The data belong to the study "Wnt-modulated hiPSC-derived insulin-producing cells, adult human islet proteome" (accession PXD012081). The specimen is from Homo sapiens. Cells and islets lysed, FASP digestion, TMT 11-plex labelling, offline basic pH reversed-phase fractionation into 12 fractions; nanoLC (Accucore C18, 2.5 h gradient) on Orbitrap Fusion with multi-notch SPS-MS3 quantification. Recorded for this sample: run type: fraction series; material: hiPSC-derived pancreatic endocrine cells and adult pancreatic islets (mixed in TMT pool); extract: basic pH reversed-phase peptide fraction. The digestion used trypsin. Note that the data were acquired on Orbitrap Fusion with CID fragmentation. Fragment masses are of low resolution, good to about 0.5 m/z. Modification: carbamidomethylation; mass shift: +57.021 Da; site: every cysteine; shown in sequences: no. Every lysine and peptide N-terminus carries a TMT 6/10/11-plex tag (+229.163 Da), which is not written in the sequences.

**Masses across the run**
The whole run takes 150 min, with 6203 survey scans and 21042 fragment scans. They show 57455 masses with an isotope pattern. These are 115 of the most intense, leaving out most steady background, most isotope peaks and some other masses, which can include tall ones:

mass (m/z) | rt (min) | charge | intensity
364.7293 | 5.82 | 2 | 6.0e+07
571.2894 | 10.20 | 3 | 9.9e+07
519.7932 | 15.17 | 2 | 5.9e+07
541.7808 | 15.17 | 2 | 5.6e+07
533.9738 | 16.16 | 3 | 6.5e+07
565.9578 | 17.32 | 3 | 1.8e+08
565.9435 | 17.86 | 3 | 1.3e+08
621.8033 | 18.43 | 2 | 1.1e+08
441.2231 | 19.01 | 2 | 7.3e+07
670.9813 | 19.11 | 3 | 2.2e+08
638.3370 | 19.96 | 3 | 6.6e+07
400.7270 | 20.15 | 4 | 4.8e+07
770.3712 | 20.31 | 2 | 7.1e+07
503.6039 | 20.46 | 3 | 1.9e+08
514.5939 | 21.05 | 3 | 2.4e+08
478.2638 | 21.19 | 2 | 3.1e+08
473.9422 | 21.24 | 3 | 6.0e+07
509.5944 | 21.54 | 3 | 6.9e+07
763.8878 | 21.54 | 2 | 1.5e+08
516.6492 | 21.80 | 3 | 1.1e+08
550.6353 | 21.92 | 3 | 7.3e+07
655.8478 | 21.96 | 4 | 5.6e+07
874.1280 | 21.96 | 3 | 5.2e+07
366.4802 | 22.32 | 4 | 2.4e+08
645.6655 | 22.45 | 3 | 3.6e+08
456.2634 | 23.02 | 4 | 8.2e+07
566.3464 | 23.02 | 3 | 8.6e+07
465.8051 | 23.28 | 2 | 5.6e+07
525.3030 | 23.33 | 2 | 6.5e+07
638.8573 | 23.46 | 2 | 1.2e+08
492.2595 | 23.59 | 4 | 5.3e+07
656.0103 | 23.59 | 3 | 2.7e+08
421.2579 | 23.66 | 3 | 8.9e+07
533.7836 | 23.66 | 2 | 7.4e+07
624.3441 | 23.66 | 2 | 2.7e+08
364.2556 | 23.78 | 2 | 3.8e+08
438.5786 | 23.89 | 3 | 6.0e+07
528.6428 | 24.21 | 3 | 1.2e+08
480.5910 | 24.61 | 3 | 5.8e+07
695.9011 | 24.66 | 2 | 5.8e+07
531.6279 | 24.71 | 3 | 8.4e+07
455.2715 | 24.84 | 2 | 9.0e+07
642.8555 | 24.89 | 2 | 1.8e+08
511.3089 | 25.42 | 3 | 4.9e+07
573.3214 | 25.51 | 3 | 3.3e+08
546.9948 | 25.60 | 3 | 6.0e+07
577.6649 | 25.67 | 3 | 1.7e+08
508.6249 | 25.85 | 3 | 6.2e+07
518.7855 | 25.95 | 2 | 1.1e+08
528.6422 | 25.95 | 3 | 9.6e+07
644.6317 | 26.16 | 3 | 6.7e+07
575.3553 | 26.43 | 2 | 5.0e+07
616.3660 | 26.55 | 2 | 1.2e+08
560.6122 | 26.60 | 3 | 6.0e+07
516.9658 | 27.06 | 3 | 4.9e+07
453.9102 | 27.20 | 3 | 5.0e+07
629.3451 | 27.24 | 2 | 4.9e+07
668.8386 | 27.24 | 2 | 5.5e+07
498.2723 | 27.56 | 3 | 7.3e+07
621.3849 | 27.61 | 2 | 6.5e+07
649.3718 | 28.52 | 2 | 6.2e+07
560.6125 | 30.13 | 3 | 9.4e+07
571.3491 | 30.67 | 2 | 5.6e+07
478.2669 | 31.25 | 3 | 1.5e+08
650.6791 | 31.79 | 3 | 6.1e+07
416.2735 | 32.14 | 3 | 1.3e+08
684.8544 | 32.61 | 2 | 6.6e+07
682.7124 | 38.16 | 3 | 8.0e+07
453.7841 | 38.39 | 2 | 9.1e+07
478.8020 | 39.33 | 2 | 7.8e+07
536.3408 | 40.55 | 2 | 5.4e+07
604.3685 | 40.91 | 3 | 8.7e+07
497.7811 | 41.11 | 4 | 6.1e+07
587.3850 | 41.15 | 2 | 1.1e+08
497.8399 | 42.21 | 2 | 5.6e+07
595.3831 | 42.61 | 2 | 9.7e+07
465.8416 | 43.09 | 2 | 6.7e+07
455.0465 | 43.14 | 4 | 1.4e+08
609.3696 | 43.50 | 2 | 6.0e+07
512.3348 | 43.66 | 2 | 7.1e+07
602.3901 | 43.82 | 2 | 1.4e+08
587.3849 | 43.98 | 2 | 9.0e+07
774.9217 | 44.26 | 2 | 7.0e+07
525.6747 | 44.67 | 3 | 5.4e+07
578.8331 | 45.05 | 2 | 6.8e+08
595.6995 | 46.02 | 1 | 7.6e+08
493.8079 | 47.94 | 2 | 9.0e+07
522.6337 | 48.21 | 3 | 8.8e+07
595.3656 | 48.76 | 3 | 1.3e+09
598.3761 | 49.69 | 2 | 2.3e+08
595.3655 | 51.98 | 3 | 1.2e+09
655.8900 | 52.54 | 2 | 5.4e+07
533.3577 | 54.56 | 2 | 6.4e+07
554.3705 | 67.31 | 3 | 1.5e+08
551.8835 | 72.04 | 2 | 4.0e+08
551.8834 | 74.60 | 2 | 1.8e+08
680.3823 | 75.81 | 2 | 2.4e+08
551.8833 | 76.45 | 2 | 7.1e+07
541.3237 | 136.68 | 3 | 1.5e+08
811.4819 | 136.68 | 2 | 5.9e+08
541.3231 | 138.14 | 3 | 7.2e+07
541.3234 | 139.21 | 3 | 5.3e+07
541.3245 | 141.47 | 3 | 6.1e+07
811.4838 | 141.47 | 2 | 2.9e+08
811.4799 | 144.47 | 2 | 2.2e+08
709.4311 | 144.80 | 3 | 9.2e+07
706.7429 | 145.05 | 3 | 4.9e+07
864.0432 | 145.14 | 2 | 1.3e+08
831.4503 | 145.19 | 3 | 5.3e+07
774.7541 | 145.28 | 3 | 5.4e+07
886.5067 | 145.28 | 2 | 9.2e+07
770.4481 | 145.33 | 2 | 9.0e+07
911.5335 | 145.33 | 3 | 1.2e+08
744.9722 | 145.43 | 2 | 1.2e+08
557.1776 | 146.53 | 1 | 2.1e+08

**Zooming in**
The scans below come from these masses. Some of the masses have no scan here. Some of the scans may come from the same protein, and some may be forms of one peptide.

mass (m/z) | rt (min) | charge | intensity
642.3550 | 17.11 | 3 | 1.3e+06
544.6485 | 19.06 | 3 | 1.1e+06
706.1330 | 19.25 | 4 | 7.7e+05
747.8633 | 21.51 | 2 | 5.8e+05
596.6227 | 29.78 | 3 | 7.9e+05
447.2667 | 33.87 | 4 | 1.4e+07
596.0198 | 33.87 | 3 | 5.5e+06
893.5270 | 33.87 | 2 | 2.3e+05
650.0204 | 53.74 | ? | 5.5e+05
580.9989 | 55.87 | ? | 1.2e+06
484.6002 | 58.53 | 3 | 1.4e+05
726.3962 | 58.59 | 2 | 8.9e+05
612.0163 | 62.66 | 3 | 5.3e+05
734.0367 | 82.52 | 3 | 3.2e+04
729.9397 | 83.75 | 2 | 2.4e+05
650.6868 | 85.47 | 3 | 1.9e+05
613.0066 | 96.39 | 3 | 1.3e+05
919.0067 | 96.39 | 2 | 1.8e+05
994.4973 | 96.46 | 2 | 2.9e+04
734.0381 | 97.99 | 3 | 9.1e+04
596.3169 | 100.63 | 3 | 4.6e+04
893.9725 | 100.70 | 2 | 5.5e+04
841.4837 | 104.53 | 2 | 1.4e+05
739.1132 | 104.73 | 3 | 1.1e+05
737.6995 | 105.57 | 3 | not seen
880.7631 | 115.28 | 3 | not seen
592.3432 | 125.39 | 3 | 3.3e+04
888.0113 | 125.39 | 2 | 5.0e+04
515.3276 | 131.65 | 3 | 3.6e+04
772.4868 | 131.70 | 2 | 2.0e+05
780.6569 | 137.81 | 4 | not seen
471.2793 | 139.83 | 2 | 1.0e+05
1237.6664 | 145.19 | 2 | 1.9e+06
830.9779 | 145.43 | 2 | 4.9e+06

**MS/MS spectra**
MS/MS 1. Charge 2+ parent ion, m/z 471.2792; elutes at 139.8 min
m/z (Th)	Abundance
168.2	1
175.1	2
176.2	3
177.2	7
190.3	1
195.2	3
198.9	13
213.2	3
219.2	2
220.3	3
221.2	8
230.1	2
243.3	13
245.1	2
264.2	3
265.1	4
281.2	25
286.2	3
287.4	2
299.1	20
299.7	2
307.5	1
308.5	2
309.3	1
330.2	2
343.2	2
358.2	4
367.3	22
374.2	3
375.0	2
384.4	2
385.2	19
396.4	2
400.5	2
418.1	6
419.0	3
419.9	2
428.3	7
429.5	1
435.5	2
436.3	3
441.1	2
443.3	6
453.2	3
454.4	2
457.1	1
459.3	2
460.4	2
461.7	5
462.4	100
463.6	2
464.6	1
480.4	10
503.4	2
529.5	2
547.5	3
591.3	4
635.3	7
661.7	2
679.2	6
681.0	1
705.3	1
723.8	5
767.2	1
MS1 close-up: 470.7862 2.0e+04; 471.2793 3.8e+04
Best match: no confident match

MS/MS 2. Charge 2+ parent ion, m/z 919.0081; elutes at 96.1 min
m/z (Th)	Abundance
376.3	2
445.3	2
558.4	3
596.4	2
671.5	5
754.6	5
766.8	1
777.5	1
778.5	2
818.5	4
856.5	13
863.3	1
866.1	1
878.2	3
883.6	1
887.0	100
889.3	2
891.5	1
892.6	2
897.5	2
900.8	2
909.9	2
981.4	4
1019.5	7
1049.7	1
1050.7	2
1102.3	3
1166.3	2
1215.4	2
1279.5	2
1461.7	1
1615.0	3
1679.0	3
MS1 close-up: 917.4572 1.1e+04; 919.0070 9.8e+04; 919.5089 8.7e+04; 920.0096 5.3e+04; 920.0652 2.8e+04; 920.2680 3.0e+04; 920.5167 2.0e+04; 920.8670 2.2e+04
Best match: SQLLM[Oxidation]YPYGYK (probable, 90%)
Source protein: Carboxypeptidase A1 (CPA1, P15085)
Explained peaks:
856.5  y5
1019.5  y6
671.5  b4
981.4  b6
818.5  b5
558.4  b3
1050.7  a7
596.4  y3
376.3  y1
445.3  b2
1461.7  b10

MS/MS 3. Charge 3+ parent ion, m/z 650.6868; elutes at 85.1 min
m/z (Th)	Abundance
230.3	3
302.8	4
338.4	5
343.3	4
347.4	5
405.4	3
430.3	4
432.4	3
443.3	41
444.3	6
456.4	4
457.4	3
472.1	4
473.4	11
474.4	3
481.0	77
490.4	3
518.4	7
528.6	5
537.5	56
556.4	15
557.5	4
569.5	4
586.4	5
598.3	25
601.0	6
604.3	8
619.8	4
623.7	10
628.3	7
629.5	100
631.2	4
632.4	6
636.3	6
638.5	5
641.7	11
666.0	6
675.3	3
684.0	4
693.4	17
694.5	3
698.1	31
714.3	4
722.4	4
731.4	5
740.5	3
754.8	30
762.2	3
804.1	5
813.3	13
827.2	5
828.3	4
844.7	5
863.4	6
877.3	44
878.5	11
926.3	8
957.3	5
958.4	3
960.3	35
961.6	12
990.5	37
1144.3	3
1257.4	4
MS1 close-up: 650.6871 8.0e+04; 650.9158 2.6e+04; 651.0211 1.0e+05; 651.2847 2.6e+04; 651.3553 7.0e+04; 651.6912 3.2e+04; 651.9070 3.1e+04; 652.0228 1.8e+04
Best match: AVGM[Oxidation]ASDIPGLHLPGGGR (secure, 99%)
Source protein: Golgi-specific brefeldin A-resistance guanine nucleotide exchange factor 1 (GBF1, Q92538)
Explained peaks:
629.5  b11++
481.0  y10++
537.5  y11++
877.3  b7
443.3  y5
990.5  b8
960.3  y10
698.1  b12++
754.8  b13++
693.4  y7
556.4  y6
604.3  b4
863.4  y9
444.3  y5 M+1
638.5  y13++
557.5  y6 M+1
694.5  y7 M+1
432.4  y9++

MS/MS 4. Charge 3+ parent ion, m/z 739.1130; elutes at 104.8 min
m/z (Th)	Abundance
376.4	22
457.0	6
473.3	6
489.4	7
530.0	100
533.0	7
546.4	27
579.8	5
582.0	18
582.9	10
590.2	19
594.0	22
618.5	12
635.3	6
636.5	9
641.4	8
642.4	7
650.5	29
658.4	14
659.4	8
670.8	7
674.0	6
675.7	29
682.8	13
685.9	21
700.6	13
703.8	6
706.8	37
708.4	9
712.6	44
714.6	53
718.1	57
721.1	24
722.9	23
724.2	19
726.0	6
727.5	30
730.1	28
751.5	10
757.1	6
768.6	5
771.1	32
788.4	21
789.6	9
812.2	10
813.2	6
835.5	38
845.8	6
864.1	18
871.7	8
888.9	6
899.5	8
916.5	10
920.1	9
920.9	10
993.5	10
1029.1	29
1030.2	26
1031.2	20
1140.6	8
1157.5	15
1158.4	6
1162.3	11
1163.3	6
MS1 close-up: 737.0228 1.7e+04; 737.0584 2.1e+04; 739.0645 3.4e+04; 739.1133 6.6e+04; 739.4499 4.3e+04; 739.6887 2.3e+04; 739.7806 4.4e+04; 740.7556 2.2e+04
Best match: NEKLDQLQLEGLK (secure, 99%)
Source protein: Calcium-independent phospholipase A2-gamma (PNPLA8, Q9NP80)
Explained peaks:
530.0  b5++
714.6  b8++
835.5  b10++
771.1  b9++
675.7  y4
650.5  b7++
546.4  y3
376.4  y1
594.0  b6++
788.4  y5
582.0  y11+++
864.1  b11++
658.4  y4-NH3
916.5  y6
920.9  b12++
641.4  b7-H2O++
659.4  y4-NH3 M+1
489.4  y2
473.3  b2

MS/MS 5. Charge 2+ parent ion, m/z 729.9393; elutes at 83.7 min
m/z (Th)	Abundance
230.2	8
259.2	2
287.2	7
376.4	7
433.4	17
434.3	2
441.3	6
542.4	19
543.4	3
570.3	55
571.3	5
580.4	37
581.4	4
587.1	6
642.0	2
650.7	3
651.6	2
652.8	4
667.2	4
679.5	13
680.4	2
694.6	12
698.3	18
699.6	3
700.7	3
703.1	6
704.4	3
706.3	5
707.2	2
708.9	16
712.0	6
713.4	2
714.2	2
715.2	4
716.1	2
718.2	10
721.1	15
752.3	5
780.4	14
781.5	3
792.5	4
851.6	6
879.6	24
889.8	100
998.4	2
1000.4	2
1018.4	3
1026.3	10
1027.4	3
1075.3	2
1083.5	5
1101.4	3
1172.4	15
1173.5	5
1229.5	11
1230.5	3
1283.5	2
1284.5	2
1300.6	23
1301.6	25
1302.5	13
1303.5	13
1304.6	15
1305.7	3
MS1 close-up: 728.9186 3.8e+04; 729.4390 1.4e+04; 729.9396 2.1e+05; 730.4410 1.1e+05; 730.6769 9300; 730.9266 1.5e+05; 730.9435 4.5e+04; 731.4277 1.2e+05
Best match: GPGEPLVFGK (secure, 99%)
Source protein: Branched-chain-amino-acid aminotransferase, mitochondrial (BCAT2, O15382)
Explained peaks:
889.8  y6
570.3  b4
580.4  y3
879.6  b7
542.4  a4
433.4  y2
1172.4  y9
721.1  parent-H2O++
780.4  b6
679.5  y4
376.4  y1
287.2  b1
441.3  b3
851.6  a7
587.1  y9++
571.3  b4 M+1
1173.5  y9 M+1
1083.5  b9
581.4  y3 M+1
792.5  y5
781.5  b6 M+1
680.4  y4 M+1
434.3  y2 M+1
259.2  a1

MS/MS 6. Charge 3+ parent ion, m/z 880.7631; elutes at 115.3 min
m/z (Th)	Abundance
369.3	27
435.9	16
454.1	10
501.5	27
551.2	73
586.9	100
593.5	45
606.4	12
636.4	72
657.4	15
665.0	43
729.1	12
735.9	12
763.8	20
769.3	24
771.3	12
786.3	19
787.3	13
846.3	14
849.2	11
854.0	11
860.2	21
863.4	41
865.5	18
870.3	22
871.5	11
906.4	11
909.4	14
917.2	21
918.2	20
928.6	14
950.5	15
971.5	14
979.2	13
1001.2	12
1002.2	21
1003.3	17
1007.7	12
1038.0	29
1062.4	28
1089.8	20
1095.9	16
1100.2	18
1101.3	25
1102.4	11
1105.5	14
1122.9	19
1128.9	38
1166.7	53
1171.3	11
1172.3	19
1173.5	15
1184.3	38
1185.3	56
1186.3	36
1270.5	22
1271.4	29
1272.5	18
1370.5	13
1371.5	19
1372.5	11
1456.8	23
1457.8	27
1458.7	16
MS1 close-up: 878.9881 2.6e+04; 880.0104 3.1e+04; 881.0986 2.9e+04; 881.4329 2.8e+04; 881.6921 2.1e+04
Best match: QNPSDVMVAVGEPAVMECQPPR (secure, 99%)
Source protein: Roundabout homolog 1 (ROBO1, Q9Y6N7)
Explained peaks:
1185.3  b20++
1184.3  y10
1456.8  b12
1270.5  b10
870.3  b6
917.2  y7
786.3  y6
1100.2  b8
657.4  y11++ or y5
1370.5  y12
771.3  b5
729.1  b12++
1001.2  b7
1171.3  b9
454.1  b2-H2O

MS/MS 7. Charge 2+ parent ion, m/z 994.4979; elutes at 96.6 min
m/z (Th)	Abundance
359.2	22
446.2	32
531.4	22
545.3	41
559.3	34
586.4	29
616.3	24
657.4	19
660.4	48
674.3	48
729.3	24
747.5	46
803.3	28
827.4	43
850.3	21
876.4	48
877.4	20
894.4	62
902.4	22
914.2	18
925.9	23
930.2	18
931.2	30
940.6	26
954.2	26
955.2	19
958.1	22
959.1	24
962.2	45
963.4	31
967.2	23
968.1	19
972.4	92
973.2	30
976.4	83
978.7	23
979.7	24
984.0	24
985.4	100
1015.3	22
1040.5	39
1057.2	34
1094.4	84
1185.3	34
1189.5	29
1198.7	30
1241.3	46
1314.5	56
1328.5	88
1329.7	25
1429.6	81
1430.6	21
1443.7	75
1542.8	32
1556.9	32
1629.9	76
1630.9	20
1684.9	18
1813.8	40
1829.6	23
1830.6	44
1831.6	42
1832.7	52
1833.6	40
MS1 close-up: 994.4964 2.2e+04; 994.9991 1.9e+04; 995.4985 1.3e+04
Best match: ESLTSFYQEEIQER (secure, 99%)
Source protein: Kinesin-like protein KIF20A (KIF20A, O95235)
Explained peaks:
985.4  parent-H2O++
1328.5  y10
1094.4  y8
1429.6  y11
1629.9  y13
1443.7  b10
894.4  b6
1314.5  b9
876.4  b6-H2O
674.3  y5
660.4  b4
747.5  b5
1241.3  y9
545.3  y4
1813.8  b13
559.3  b3
1185.3  b8
446.2  b2
1556.9  b11
1542.8  y12
931.2  y7
803.3  y6
1329.7  y10 M+1
729.3  b5-H2O
359.2  b1
531.4  a3
1430.6  y11 M+1
1630.9  y13 M+1
877.4  b6-H2O M+1
1684.9  b12

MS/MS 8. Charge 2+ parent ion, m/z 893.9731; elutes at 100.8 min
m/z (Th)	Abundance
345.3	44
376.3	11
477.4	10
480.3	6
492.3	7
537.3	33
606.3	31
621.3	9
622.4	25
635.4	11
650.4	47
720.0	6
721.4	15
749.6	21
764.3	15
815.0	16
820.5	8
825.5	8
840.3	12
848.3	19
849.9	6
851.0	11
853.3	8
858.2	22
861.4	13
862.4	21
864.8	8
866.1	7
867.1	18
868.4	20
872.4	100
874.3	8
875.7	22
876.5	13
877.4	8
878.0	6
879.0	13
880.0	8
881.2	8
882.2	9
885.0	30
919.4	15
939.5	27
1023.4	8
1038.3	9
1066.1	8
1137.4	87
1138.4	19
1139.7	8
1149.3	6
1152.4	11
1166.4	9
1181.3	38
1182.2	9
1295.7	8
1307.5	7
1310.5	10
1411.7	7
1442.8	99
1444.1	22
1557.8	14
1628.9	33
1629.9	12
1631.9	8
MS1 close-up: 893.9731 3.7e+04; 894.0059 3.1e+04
Best match: N[Deamidated]FEQVAFDETK (probable, 90%)
Source protein: Protein disulfide-isomerase A2 (PDIA2, Q13087)
Explained peaks:
1442.8  y10
345.3  b1
1181.3  b8
606.3  y3
885.0  parent-H2O++
939.5  y6
868.4  y5
848.3  b5
919.4  b6
721.4  y4
376.3  y1
477.4  y2
1310.5  b9
621.3  b3
1182.2  b8 M+1
1166.4  y8
820.5  a5
1295.7  y9
492.3  b2
1411.7  b10

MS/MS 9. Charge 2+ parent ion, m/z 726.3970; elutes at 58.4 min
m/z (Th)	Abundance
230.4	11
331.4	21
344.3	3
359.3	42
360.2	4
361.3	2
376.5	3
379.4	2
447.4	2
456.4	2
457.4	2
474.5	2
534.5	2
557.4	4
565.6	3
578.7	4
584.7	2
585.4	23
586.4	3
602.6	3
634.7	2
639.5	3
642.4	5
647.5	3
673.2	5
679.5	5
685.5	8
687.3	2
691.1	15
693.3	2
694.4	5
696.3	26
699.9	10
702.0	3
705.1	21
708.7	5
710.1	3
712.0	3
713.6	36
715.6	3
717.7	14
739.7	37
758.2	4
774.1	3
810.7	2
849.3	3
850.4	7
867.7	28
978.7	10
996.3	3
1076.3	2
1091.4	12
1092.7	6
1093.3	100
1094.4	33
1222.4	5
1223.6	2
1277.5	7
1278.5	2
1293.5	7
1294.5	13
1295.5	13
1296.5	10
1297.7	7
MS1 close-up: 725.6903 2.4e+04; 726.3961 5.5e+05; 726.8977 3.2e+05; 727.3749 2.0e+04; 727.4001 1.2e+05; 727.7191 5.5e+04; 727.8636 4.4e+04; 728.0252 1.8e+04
Best match: EPEQPPALWR (secure, 99%)
Source protein: Lysophosphatidylcholine acyltransferase 1 (LPCAT1, Q8NF37)
Explained peaks:
1093.3  y9
359.3  b1
739.7  y6
713.6  b4
1094.4  y9 M+1
867.7  y7
696.3  b4-NH3
585.4  b3
331.4  a1
717.7  parent-H2O++
978.7  b7
685.5  a4
642.4  y5
557.4  a3
360.2  b1 M+1
344.3  y2-NH3
586.4  b3 M+1
810.7  b5
474.5  y3

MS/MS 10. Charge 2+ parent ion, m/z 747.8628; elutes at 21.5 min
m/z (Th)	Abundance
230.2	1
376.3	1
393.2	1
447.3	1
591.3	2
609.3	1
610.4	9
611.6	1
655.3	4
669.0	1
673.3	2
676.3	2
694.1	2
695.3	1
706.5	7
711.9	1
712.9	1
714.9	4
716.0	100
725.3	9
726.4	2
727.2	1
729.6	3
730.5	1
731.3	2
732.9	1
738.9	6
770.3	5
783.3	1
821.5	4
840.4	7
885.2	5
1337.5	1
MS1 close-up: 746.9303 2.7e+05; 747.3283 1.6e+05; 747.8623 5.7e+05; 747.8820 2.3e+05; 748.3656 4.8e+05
Best match: YM[Oxidation]DN[Deamidated]DYAK (secure, 99%)
Source protein: Gamma-soluble NSF attachment protein (NAPG, Q99747)
Explained peaks:
610.4  y3
725.3  y4
840.4  y5
738.9  parent-H2O++
885.2  b5
770.3  b4
655.3  b3
726.4  y4 M+1
376.3  y1
393.2  b1
611.6  y3 M+1
447.3  y2

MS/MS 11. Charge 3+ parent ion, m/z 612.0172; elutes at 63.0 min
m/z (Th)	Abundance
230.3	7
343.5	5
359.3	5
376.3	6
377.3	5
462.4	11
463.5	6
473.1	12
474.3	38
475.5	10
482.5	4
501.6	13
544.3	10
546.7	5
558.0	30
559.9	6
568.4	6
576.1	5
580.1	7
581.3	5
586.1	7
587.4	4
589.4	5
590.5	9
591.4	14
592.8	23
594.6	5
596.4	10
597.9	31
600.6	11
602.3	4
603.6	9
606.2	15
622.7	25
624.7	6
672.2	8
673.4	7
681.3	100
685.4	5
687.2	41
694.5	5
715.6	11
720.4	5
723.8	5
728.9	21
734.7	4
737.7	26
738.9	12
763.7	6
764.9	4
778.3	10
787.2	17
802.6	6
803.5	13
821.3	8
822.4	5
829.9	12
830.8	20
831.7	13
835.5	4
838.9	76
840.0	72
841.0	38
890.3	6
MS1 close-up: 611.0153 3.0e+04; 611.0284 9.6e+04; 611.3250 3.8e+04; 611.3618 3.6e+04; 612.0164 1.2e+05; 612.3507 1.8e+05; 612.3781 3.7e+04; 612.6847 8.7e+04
Best match: EDLKGLEETVSR (secure, 99%)
Source protein: Kinesin heavy chain isoform 5C (KIF5C, O60282)
Explained peaks:
681.3  y10++
687.2  b8++
474.3  b2
558.0  b6++
737.7  b9++
622.7  b7++
830.8  b11++
787.2  b10++
606.2  parent-H2O+++
591.4  y5
501.6  b5++
473.1  b4++
462.4  y4
475.5  b2 M+1
624.7  y9++
359.3  b1
720.4  y6
587.4  b3

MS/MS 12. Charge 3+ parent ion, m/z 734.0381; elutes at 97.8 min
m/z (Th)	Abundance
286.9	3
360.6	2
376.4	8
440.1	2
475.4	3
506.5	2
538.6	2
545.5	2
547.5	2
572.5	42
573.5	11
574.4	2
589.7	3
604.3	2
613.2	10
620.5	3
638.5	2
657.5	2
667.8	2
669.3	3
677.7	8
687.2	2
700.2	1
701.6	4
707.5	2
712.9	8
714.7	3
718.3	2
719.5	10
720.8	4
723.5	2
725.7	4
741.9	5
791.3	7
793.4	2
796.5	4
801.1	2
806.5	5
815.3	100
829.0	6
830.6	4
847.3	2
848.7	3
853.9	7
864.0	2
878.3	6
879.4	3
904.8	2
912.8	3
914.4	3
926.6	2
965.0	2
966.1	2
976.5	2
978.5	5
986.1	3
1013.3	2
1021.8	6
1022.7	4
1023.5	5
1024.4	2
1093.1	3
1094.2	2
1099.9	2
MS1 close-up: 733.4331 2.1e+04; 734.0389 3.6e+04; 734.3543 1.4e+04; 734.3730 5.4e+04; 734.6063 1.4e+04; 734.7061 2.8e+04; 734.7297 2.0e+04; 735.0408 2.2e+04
Best match: M[Oxidation]NNCLSQMEQFPVK (probable, 95%); alternatively MNNCLSQM[Oxidation]EQFPVK (outside chance, 5%)
Source protein: E3 ubiquitin-protein ligase TRIP12 (TRIP12, Q14669)
Explained peaks for the first candidate:
815.3  b11++
572.5  y3
573.5  y3 M+1
719.5  y4
613.2  b8++
677.7  b9++
376.4  y1
475.4  y2

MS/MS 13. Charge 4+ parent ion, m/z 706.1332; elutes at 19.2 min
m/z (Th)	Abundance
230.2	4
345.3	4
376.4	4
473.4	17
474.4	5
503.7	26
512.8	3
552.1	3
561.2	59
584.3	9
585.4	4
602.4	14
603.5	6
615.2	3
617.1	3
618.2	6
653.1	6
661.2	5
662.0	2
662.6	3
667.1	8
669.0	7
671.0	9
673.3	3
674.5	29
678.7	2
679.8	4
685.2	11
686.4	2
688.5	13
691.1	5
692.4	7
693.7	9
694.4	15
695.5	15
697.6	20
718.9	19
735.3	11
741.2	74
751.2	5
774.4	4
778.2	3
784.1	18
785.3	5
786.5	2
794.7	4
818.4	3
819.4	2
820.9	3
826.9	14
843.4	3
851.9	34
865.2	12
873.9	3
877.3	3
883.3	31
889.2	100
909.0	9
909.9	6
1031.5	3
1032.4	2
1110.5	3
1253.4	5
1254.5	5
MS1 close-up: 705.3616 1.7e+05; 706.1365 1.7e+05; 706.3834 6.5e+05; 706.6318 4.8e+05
Best match: DSTKDDNSNPGGKTDEPK (secure, 99%)
Source protein: Secretogranin-3 (SCG3, Q8WXD2)
Explained peaks:
741.2  b15+++
561.2  b6++
851.9  y12++
503.7  b5++
784.1  b16+++
473.4  y2
602.4  y3
685.2  y9-H2O++
584.3  y3-H2O
909.0  y13++
693.7  y9++
603.5  y3 M+1
474.4  y2 M+1
751.2  y10++
794.7  y11++
376.4  y1
345.3  b1
818.4  y5
1110.5  b15++

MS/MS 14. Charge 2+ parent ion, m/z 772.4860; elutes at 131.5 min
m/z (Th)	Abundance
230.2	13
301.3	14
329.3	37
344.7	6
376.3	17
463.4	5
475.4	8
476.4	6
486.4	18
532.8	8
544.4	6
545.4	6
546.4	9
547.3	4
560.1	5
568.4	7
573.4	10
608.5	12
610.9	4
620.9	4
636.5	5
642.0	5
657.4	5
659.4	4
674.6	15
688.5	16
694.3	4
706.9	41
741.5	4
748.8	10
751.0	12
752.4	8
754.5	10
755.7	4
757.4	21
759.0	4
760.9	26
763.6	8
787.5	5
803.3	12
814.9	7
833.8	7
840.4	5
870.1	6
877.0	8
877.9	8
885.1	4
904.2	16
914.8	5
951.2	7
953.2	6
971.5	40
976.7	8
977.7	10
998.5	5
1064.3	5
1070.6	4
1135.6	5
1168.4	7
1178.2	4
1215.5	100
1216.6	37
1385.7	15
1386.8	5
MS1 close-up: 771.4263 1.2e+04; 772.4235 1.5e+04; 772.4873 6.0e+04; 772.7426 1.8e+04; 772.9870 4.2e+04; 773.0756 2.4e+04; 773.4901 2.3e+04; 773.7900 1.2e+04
Best match: VPFPSIQAVK (secure, 99%)
Source protein: Carboxypeptidase A1 (CPA1, P15085)
Explained peaks:
971.5  y7
329.3  b1
757.4  b5
486.4  y7++
376.3  y1
674.6  y4
301.3  a1
608.5  y9++
573.4  b3
546.4  y3
763.6  parent-H2O++
475.4  y2
657.4  y4-NH3
787.5  y5
998.5  b7
547.3  y3 M+1

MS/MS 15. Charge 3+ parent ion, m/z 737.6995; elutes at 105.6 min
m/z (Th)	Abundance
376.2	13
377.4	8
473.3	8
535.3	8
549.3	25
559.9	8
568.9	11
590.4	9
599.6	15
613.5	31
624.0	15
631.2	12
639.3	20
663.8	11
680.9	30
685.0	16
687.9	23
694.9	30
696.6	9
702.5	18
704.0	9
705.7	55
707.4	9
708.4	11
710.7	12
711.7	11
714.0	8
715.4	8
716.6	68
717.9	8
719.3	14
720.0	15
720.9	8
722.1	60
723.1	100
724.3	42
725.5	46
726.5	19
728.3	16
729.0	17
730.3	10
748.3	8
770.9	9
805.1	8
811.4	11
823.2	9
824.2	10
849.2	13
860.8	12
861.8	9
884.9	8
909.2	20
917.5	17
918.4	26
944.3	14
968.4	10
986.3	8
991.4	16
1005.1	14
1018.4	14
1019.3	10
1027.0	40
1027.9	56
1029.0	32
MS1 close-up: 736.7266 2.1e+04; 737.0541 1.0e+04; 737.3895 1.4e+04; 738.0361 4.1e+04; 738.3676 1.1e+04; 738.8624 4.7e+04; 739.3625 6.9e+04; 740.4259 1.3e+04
Best match: FNVTGTPEQYVPYSTTR with a sodium ion in place of a proton (+21.982 Da); the site is not settled (probable, 90%)
Source protein: NADH dehydrogenase [ubiquinone] 1 alpha subcomplex subunit 12 (NDUFA12, Q9UI09)
Explained peaks:
613.5  b9++
694.9  b10++
860.8  y15++
811.4  y14++
590.4  b3
707.4  y6-NH3
748.3  b5
986.3  y8
473.3  b2-H2O

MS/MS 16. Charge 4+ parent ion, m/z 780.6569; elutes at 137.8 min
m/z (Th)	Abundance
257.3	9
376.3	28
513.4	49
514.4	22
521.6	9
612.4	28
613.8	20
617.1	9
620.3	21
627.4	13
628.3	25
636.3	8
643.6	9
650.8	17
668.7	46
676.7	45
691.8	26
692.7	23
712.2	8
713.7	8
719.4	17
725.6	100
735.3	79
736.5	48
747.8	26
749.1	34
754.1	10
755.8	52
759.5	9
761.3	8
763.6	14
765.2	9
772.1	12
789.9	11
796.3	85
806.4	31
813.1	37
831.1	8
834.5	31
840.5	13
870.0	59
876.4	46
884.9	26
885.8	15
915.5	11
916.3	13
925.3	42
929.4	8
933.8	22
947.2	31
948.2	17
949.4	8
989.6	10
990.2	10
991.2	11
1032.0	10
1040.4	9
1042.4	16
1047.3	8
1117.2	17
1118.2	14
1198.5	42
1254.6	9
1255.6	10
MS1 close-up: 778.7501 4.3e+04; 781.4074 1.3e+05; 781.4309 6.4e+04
Best match: FQDDPDGLHQLDGTPLTAEDIVHK (secure, 99%)
Source protein: Secretogranin-3 (SCG3, Q8WXD2)
Explained peaks:
725.6  y4
735.3  b4
755.8  y12++
513.4  y2
668.7  y16+++
676.7  y10++
1198.5  b20++
813.1  y13++
834.5  b13++
376.3  y1
612.4  y3
884.9  b14++
691.8  b10++
933.8  y15++ or b15++
514.4  y2 M+1
620.3  b3
763.6  y19+++
840.5  y5
915.5  y23+++ or b23+++
990.2  b16++
1040.4  y7 or b17++
257.3  y2++
929.4  b6-H2O

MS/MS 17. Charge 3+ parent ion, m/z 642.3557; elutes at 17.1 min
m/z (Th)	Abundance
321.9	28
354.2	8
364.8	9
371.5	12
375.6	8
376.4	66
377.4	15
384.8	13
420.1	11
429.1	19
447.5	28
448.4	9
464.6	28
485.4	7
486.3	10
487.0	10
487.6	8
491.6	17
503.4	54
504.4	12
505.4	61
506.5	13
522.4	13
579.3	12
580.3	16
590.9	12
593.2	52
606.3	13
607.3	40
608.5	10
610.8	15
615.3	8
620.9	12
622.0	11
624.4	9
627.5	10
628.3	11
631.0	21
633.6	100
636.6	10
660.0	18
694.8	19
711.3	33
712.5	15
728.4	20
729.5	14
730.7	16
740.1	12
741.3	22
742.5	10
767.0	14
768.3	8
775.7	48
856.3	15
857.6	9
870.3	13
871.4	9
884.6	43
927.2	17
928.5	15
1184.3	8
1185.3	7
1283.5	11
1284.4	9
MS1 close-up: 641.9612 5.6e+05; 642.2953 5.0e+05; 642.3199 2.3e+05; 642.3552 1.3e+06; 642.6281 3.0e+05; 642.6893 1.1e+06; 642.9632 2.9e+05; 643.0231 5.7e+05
Best match: TATPQQAQEVHEK (secure, 99%)
Source protein: Triosephosphate isomerase (TPI1, P60174)
Explained peaks:
633.6  b10-H2O++
376.4  y1
505.4  y2
503.4  b3
593.2  b9++
775.7  b12++
711.3  b11++ or b5-NH3
464.6  b7++
321.9  y3++
741.3  y4
728.4  b5
429.1  b6++
377.4  y1 M+1
856.3  b6
506.5  y2 M+1
870.3  y5
504.4  b3 M+1
1283.5  b10
636.6  parent-H2O+++
742.5  y4 M+1
871.4  y5 M+1
1284.4  b10 M+1
1184.3  b9
485.4  b3-H2O
1185.3  b9 M+1

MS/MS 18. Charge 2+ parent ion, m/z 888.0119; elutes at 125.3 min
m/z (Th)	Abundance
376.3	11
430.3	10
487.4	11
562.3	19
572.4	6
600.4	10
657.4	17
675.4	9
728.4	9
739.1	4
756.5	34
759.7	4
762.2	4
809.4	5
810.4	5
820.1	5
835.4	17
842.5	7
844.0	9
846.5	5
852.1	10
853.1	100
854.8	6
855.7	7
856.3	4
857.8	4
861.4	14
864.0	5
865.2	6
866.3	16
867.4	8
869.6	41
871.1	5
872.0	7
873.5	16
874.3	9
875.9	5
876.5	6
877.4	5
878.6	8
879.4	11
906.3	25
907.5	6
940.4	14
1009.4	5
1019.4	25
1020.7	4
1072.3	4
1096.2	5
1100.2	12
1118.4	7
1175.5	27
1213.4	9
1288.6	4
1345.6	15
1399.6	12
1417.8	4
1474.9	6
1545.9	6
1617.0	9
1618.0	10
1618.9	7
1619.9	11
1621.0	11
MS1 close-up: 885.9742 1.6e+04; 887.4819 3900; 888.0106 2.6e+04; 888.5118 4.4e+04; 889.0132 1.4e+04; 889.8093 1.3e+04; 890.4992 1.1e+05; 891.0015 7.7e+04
Best match: AEGLGVIACIGEK (secure, 99%)
Source protein: Triosephosphate isomerase (TPI1, P60174)
Explained peaks:
869.6  b7
756.5  b6
1175.5  y9
1019.4  y7
906.3  y6
562.3  y3
835.4  y5
657.4  b5
1345.6  y11
940.4  b8
1399.6  b12
376.3  y1
487.4  b3
600.4  b4
430.3  b2
728.4  a6
675.4  y4
572.4  a4
1474.9  y12
907.5  y6 M+1
1288.6  y10

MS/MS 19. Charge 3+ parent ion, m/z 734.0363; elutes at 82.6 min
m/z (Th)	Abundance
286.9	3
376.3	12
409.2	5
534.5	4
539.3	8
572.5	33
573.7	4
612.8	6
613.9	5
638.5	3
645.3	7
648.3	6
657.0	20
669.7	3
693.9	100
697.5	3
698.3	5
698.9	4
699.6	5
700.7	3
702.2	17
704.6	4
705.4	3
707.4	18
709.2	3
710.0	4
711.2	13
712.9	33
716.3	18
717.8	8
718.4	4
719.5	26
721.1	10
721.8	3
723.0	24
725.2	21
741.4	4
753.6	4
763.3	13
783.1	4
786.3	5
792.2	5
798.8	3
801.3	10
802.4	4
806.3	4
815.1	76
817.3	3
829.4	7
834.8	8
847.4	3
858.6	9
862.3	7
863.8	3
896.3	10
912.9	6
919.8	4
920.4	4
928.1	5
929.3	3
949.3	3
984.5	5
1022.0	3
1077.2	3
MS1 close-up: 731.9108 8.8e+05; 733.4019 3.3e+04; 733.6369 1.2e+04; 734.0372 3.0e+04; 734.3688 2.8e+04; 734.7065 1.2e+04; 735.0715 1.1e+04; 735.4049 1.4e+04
The same precursor as scan 12, but 15 min earlier. A modification may sit on another residue here, which would move the fragments between the two sites. Recurring here: that scan's b11++, y1, y3 and y4.
Best match: MNNCLSQM[Oxidation]EQFPVK (probable, 90%)
Source protein: E3 ubiquitin-protein ligase TRIP12 (TRIP12, Q14669)
Explained peaks:
815.1  b11++
572.5  y3
719.5  y4
376.3  y1
539.3  b7++
862.3  b5
847.4  y5

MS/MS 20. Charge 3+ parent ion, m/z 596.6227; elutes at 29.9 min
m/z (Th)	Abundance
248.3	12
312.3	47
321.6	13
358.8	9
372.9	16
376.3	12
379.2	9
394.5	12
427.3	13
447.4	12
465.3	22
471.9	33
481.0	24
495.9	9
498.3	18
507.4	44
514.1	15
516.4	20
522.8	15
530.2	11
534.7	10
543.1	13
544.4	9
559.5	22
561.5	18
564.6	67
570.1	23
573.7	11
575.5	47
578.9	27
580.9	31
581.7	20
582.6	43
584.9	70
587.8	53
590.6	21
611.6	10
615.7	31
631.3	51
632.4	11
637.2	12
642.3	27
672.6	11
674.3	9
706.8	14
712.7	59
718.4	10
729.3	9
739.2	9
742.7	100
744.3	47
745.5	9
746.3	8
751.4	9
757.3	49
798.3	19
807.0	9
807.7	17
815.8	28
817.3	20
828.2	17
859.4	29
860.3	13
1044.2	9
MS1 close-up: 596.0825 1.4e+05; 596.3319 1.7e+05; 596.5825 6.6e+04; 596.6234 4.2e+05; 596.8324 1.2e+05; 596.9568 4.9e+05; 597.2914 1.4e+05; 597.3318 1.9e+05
Best match: GASWIDTADGSAN[Deamidated]HR (secure, 98%)
Source protein: Inactive C-alpha-formylglycine-generating enzyme 2 (SUMF2, Q8NBJ7)
Explained peaks:
631.3  b4
757.3  y7
312.3  y2
744.3  b5
507.4  b8-H2O++
471.9  b7-H2O++
859.4  b6
642.3  y6
481.0  b7++
465.3  y9++
590.6  parent-H2O+++
516.4  b8++
798.3  b14-H2O++
498.3  y4
828.2  y8
522.8  y10++
860.3  b6 M+1
321.6  y6++
573.7  b9++
632.4  b4 M+1
739.2  b13++ or y7-H2O
751.4  y14++
745.5  b5 M+1
379.2  y7++

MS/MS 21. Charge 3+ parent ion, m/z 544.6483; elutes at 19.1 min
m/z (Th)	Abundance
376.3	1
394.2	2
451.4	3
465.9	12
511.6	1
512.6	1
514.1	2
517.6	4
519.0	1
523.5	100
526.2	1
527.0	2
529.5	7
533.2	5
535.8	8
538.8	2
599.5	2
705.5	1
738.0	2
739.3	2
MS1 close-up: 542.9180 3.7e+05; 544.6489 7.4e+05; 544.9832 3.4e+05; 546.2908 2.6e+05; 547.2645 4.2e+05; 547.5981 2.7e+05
Best match: KAENPAQLM[Oxidation]R (probable, 85%)
Source protein: Phosphatidylinositol N-acetylglucosaminyltransferase subunit Q (PIGQ, Q9BRB3)
Explained peaks:
523.5  y9++
451.4  b4++
538.8  parent-H2O+++
599.5  b7++

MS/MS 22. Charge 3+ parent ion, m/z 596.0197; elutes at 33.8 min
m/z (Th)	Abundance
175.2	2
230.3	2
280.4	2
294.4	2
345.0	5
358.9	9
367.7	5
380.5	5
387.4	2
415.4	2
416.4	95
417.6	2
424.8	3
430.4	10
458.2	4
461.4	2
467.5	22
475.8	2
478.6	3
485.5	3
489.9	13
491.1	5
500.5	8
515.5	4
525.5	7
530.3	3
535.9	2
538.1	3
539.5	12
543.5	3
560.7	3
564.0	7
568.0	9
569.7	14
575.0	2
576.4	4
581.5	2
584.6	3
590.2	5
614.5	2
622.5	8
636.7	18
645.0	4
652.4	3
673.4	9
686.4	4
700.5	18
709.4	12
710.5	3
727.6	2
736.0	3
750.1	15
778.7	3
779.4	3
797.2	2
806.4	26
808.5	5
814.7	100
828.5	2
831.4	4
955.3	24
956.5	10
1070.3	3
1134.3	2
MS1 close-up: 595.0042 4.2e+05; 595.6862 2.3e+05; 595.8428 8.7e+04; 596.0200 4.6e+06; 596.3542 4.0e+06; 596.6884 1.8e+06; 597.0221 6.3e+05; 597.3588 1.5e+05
Best match: KEDFVGHQVLR (secure, 99%)
Source protein: Carboxypeptidase A1 (CPA1, P15085)
Explained peaks:
416.4  b3++
806.4  b10++
955.3  y8
467.5  b8+++
700.5  b8++
636.7  b7++
750.1  b9++
489.9  b4++
539.5  b5++
709.4  y6
956.5  y8 M+1
568.0  b6++
358.9  b2++
808.5  y7
515.5  y4
831.4  b3
652.4  y5
710.5  y6 M+1
294.4  b1++

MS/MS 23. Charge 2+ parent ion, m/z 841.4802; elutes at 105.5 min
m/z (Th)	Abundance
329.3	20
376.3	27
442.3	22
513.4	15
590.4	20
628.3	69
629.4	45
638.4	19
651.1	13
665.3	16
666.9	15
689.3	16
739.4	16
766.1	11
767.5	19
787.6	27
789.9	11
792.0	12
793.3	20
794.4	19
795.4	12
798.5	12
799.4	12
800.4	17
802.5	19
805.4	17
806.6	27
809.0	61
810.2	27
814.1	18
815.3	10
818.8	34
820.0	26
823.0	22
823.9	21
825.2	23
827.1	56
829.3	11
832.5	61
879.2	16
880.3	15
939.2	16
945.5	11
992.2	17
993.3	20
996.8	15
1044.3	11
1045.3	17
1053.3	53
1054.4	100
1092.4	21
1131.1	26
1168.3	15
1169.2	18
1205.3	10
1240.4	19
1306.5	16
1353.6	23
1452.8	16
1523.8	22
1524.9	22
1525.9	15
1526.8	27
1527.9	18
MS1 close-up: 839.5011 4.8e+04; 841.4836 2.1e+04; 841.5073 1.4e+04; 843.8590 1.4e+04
Best match: VTASM[Oxidation]EEVLTK (probable, 90%)
Source protein: Spermatogenesis-associated protein 1 (SPATA1, Q5VX52)
Explained peaks:
832.5  parent-H2O++
818.8  y5
376.3  y1
1353.6  y10
1092.4  b8
590.4  y3
329.3  b1
993.3  b7
689.3  y4
1306.5  b10

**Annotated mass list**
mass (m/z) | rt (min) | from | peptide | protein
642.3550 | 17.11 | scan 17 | TATPQQAQEVHEK | TPI1
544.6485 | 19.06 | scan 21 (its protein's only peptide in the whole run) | KAENPAQLM[Oxidation]R | PIGQ (rests on one peptide)
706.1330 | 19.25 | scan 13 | DSTKDDNSNPGGKTDEPK | SCG3
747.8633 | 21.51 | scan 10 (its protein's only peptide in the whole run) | YM[Oxidation]DN[Deamidated]DYAK | NAPG (rests on one peptide)
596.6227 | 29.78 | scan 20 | GASWIDTADGSAN[Deamidated]HR | SUMF2
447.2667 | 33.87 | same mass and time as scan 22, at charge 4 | KEDFVGHQVLR | CPA1
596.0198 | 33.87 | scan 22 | KEDFVGHQVLR | CPA1
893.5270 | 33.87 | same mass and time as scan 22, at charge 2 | KEDFVGHQVLR | CPA1
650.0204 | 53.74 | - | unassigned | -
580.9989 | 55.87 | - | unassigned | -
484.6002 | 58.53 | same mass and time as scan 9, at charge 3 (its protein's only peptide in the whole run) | EPEQPPALWR | LPCAT1 (rests on one peptide)
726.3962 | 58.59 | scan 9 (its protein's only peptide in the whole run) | EPEQPPALWR | LPCAT1 (rests on one peptide)
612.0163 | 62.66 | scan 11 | EDLKGLEETVSR | KIF5C
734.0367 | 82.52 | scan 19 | MNNCLSQM[Oxidation]EQFPVK | TRIP12
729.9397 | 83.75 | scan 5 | GPGEPLVFGK | BCAT2
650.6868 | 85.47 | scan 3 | AVGM[Oxidation]ASDIPGLHLPGGGR | GBF1
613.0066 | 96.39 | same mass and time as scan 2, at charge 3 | SQLLM[Oxidation]YPYGYK | CPA1
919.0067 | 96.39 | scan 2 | SQLLM[Oxidation]YPYGYK | CPA1
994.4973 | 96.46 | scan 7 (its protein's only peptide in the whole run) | ESLTSFYQEEIQER | KIF20A (rests on one peptide)
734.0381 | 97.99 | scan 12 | M[Oxidation]NNCLSQMEQFPVK (site uncertain) | TRIP12
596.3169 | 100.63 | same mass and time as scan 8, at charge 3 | N[Deamidated]FEQVAFDETK | PDIA2
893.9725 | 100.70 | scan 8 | N[Deamidated]FEQVAFDETK | PDIA2
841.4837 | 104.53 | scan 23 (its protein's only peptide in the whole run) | VTASM[Oxidation]EEVLTK | SPATA1 (rests on one peptide)
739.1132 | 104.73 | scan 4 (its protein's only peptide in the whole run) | NEKLDQLQLEGLK | PNPLA8 (rests on one peptide)
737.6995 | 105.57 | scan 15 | FNVTGTPEQYVPYSTTR with a sodium ion in place of a proton (+21.982 Da); the site is not settled | NDUFA12
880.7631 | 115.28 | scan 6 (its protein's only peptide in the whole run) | QNPSDVMVAVGEPAVMECQPPR | ROBO1 (rests on one peptide)
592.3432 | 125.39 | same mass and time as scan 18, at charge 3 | AEGLGVIACIGEK | TPI1
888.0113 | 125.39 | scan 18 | AEGLGVIACIGEK | TPI1
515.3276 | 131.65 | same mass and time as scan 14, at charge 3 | VPFPSIQAVK | CPA1
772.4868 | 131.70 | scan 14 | VPFPSIQAVK | CPA1
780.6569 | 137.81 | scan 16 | FQDDPDGLHQLDGTPLTAEDIVHK | SCG3
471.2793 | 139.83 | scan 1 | unassigned | -
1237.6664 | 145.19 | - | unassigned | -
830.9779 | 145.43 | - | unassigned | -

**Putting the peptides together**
- Scans 2, 14 and 22: 3 peptides of Carboxypeptidase A1 (CPA1, P15085). These scans cover residues 17-27, 67-76 and 309-319 of its 419 residues.
- Scans 13 and 16: 2 peptides of Secretogranin-3 (SCG3, Q8WXD2). These scans cover residues 131-154 and 385-402 of its 468 residues.
- Scans 17 and 18: 2 peptides of Triosephosphate isomerase (TPI1, P60174). These scans cover residues 119-131 and 176-188 of its 249 residues.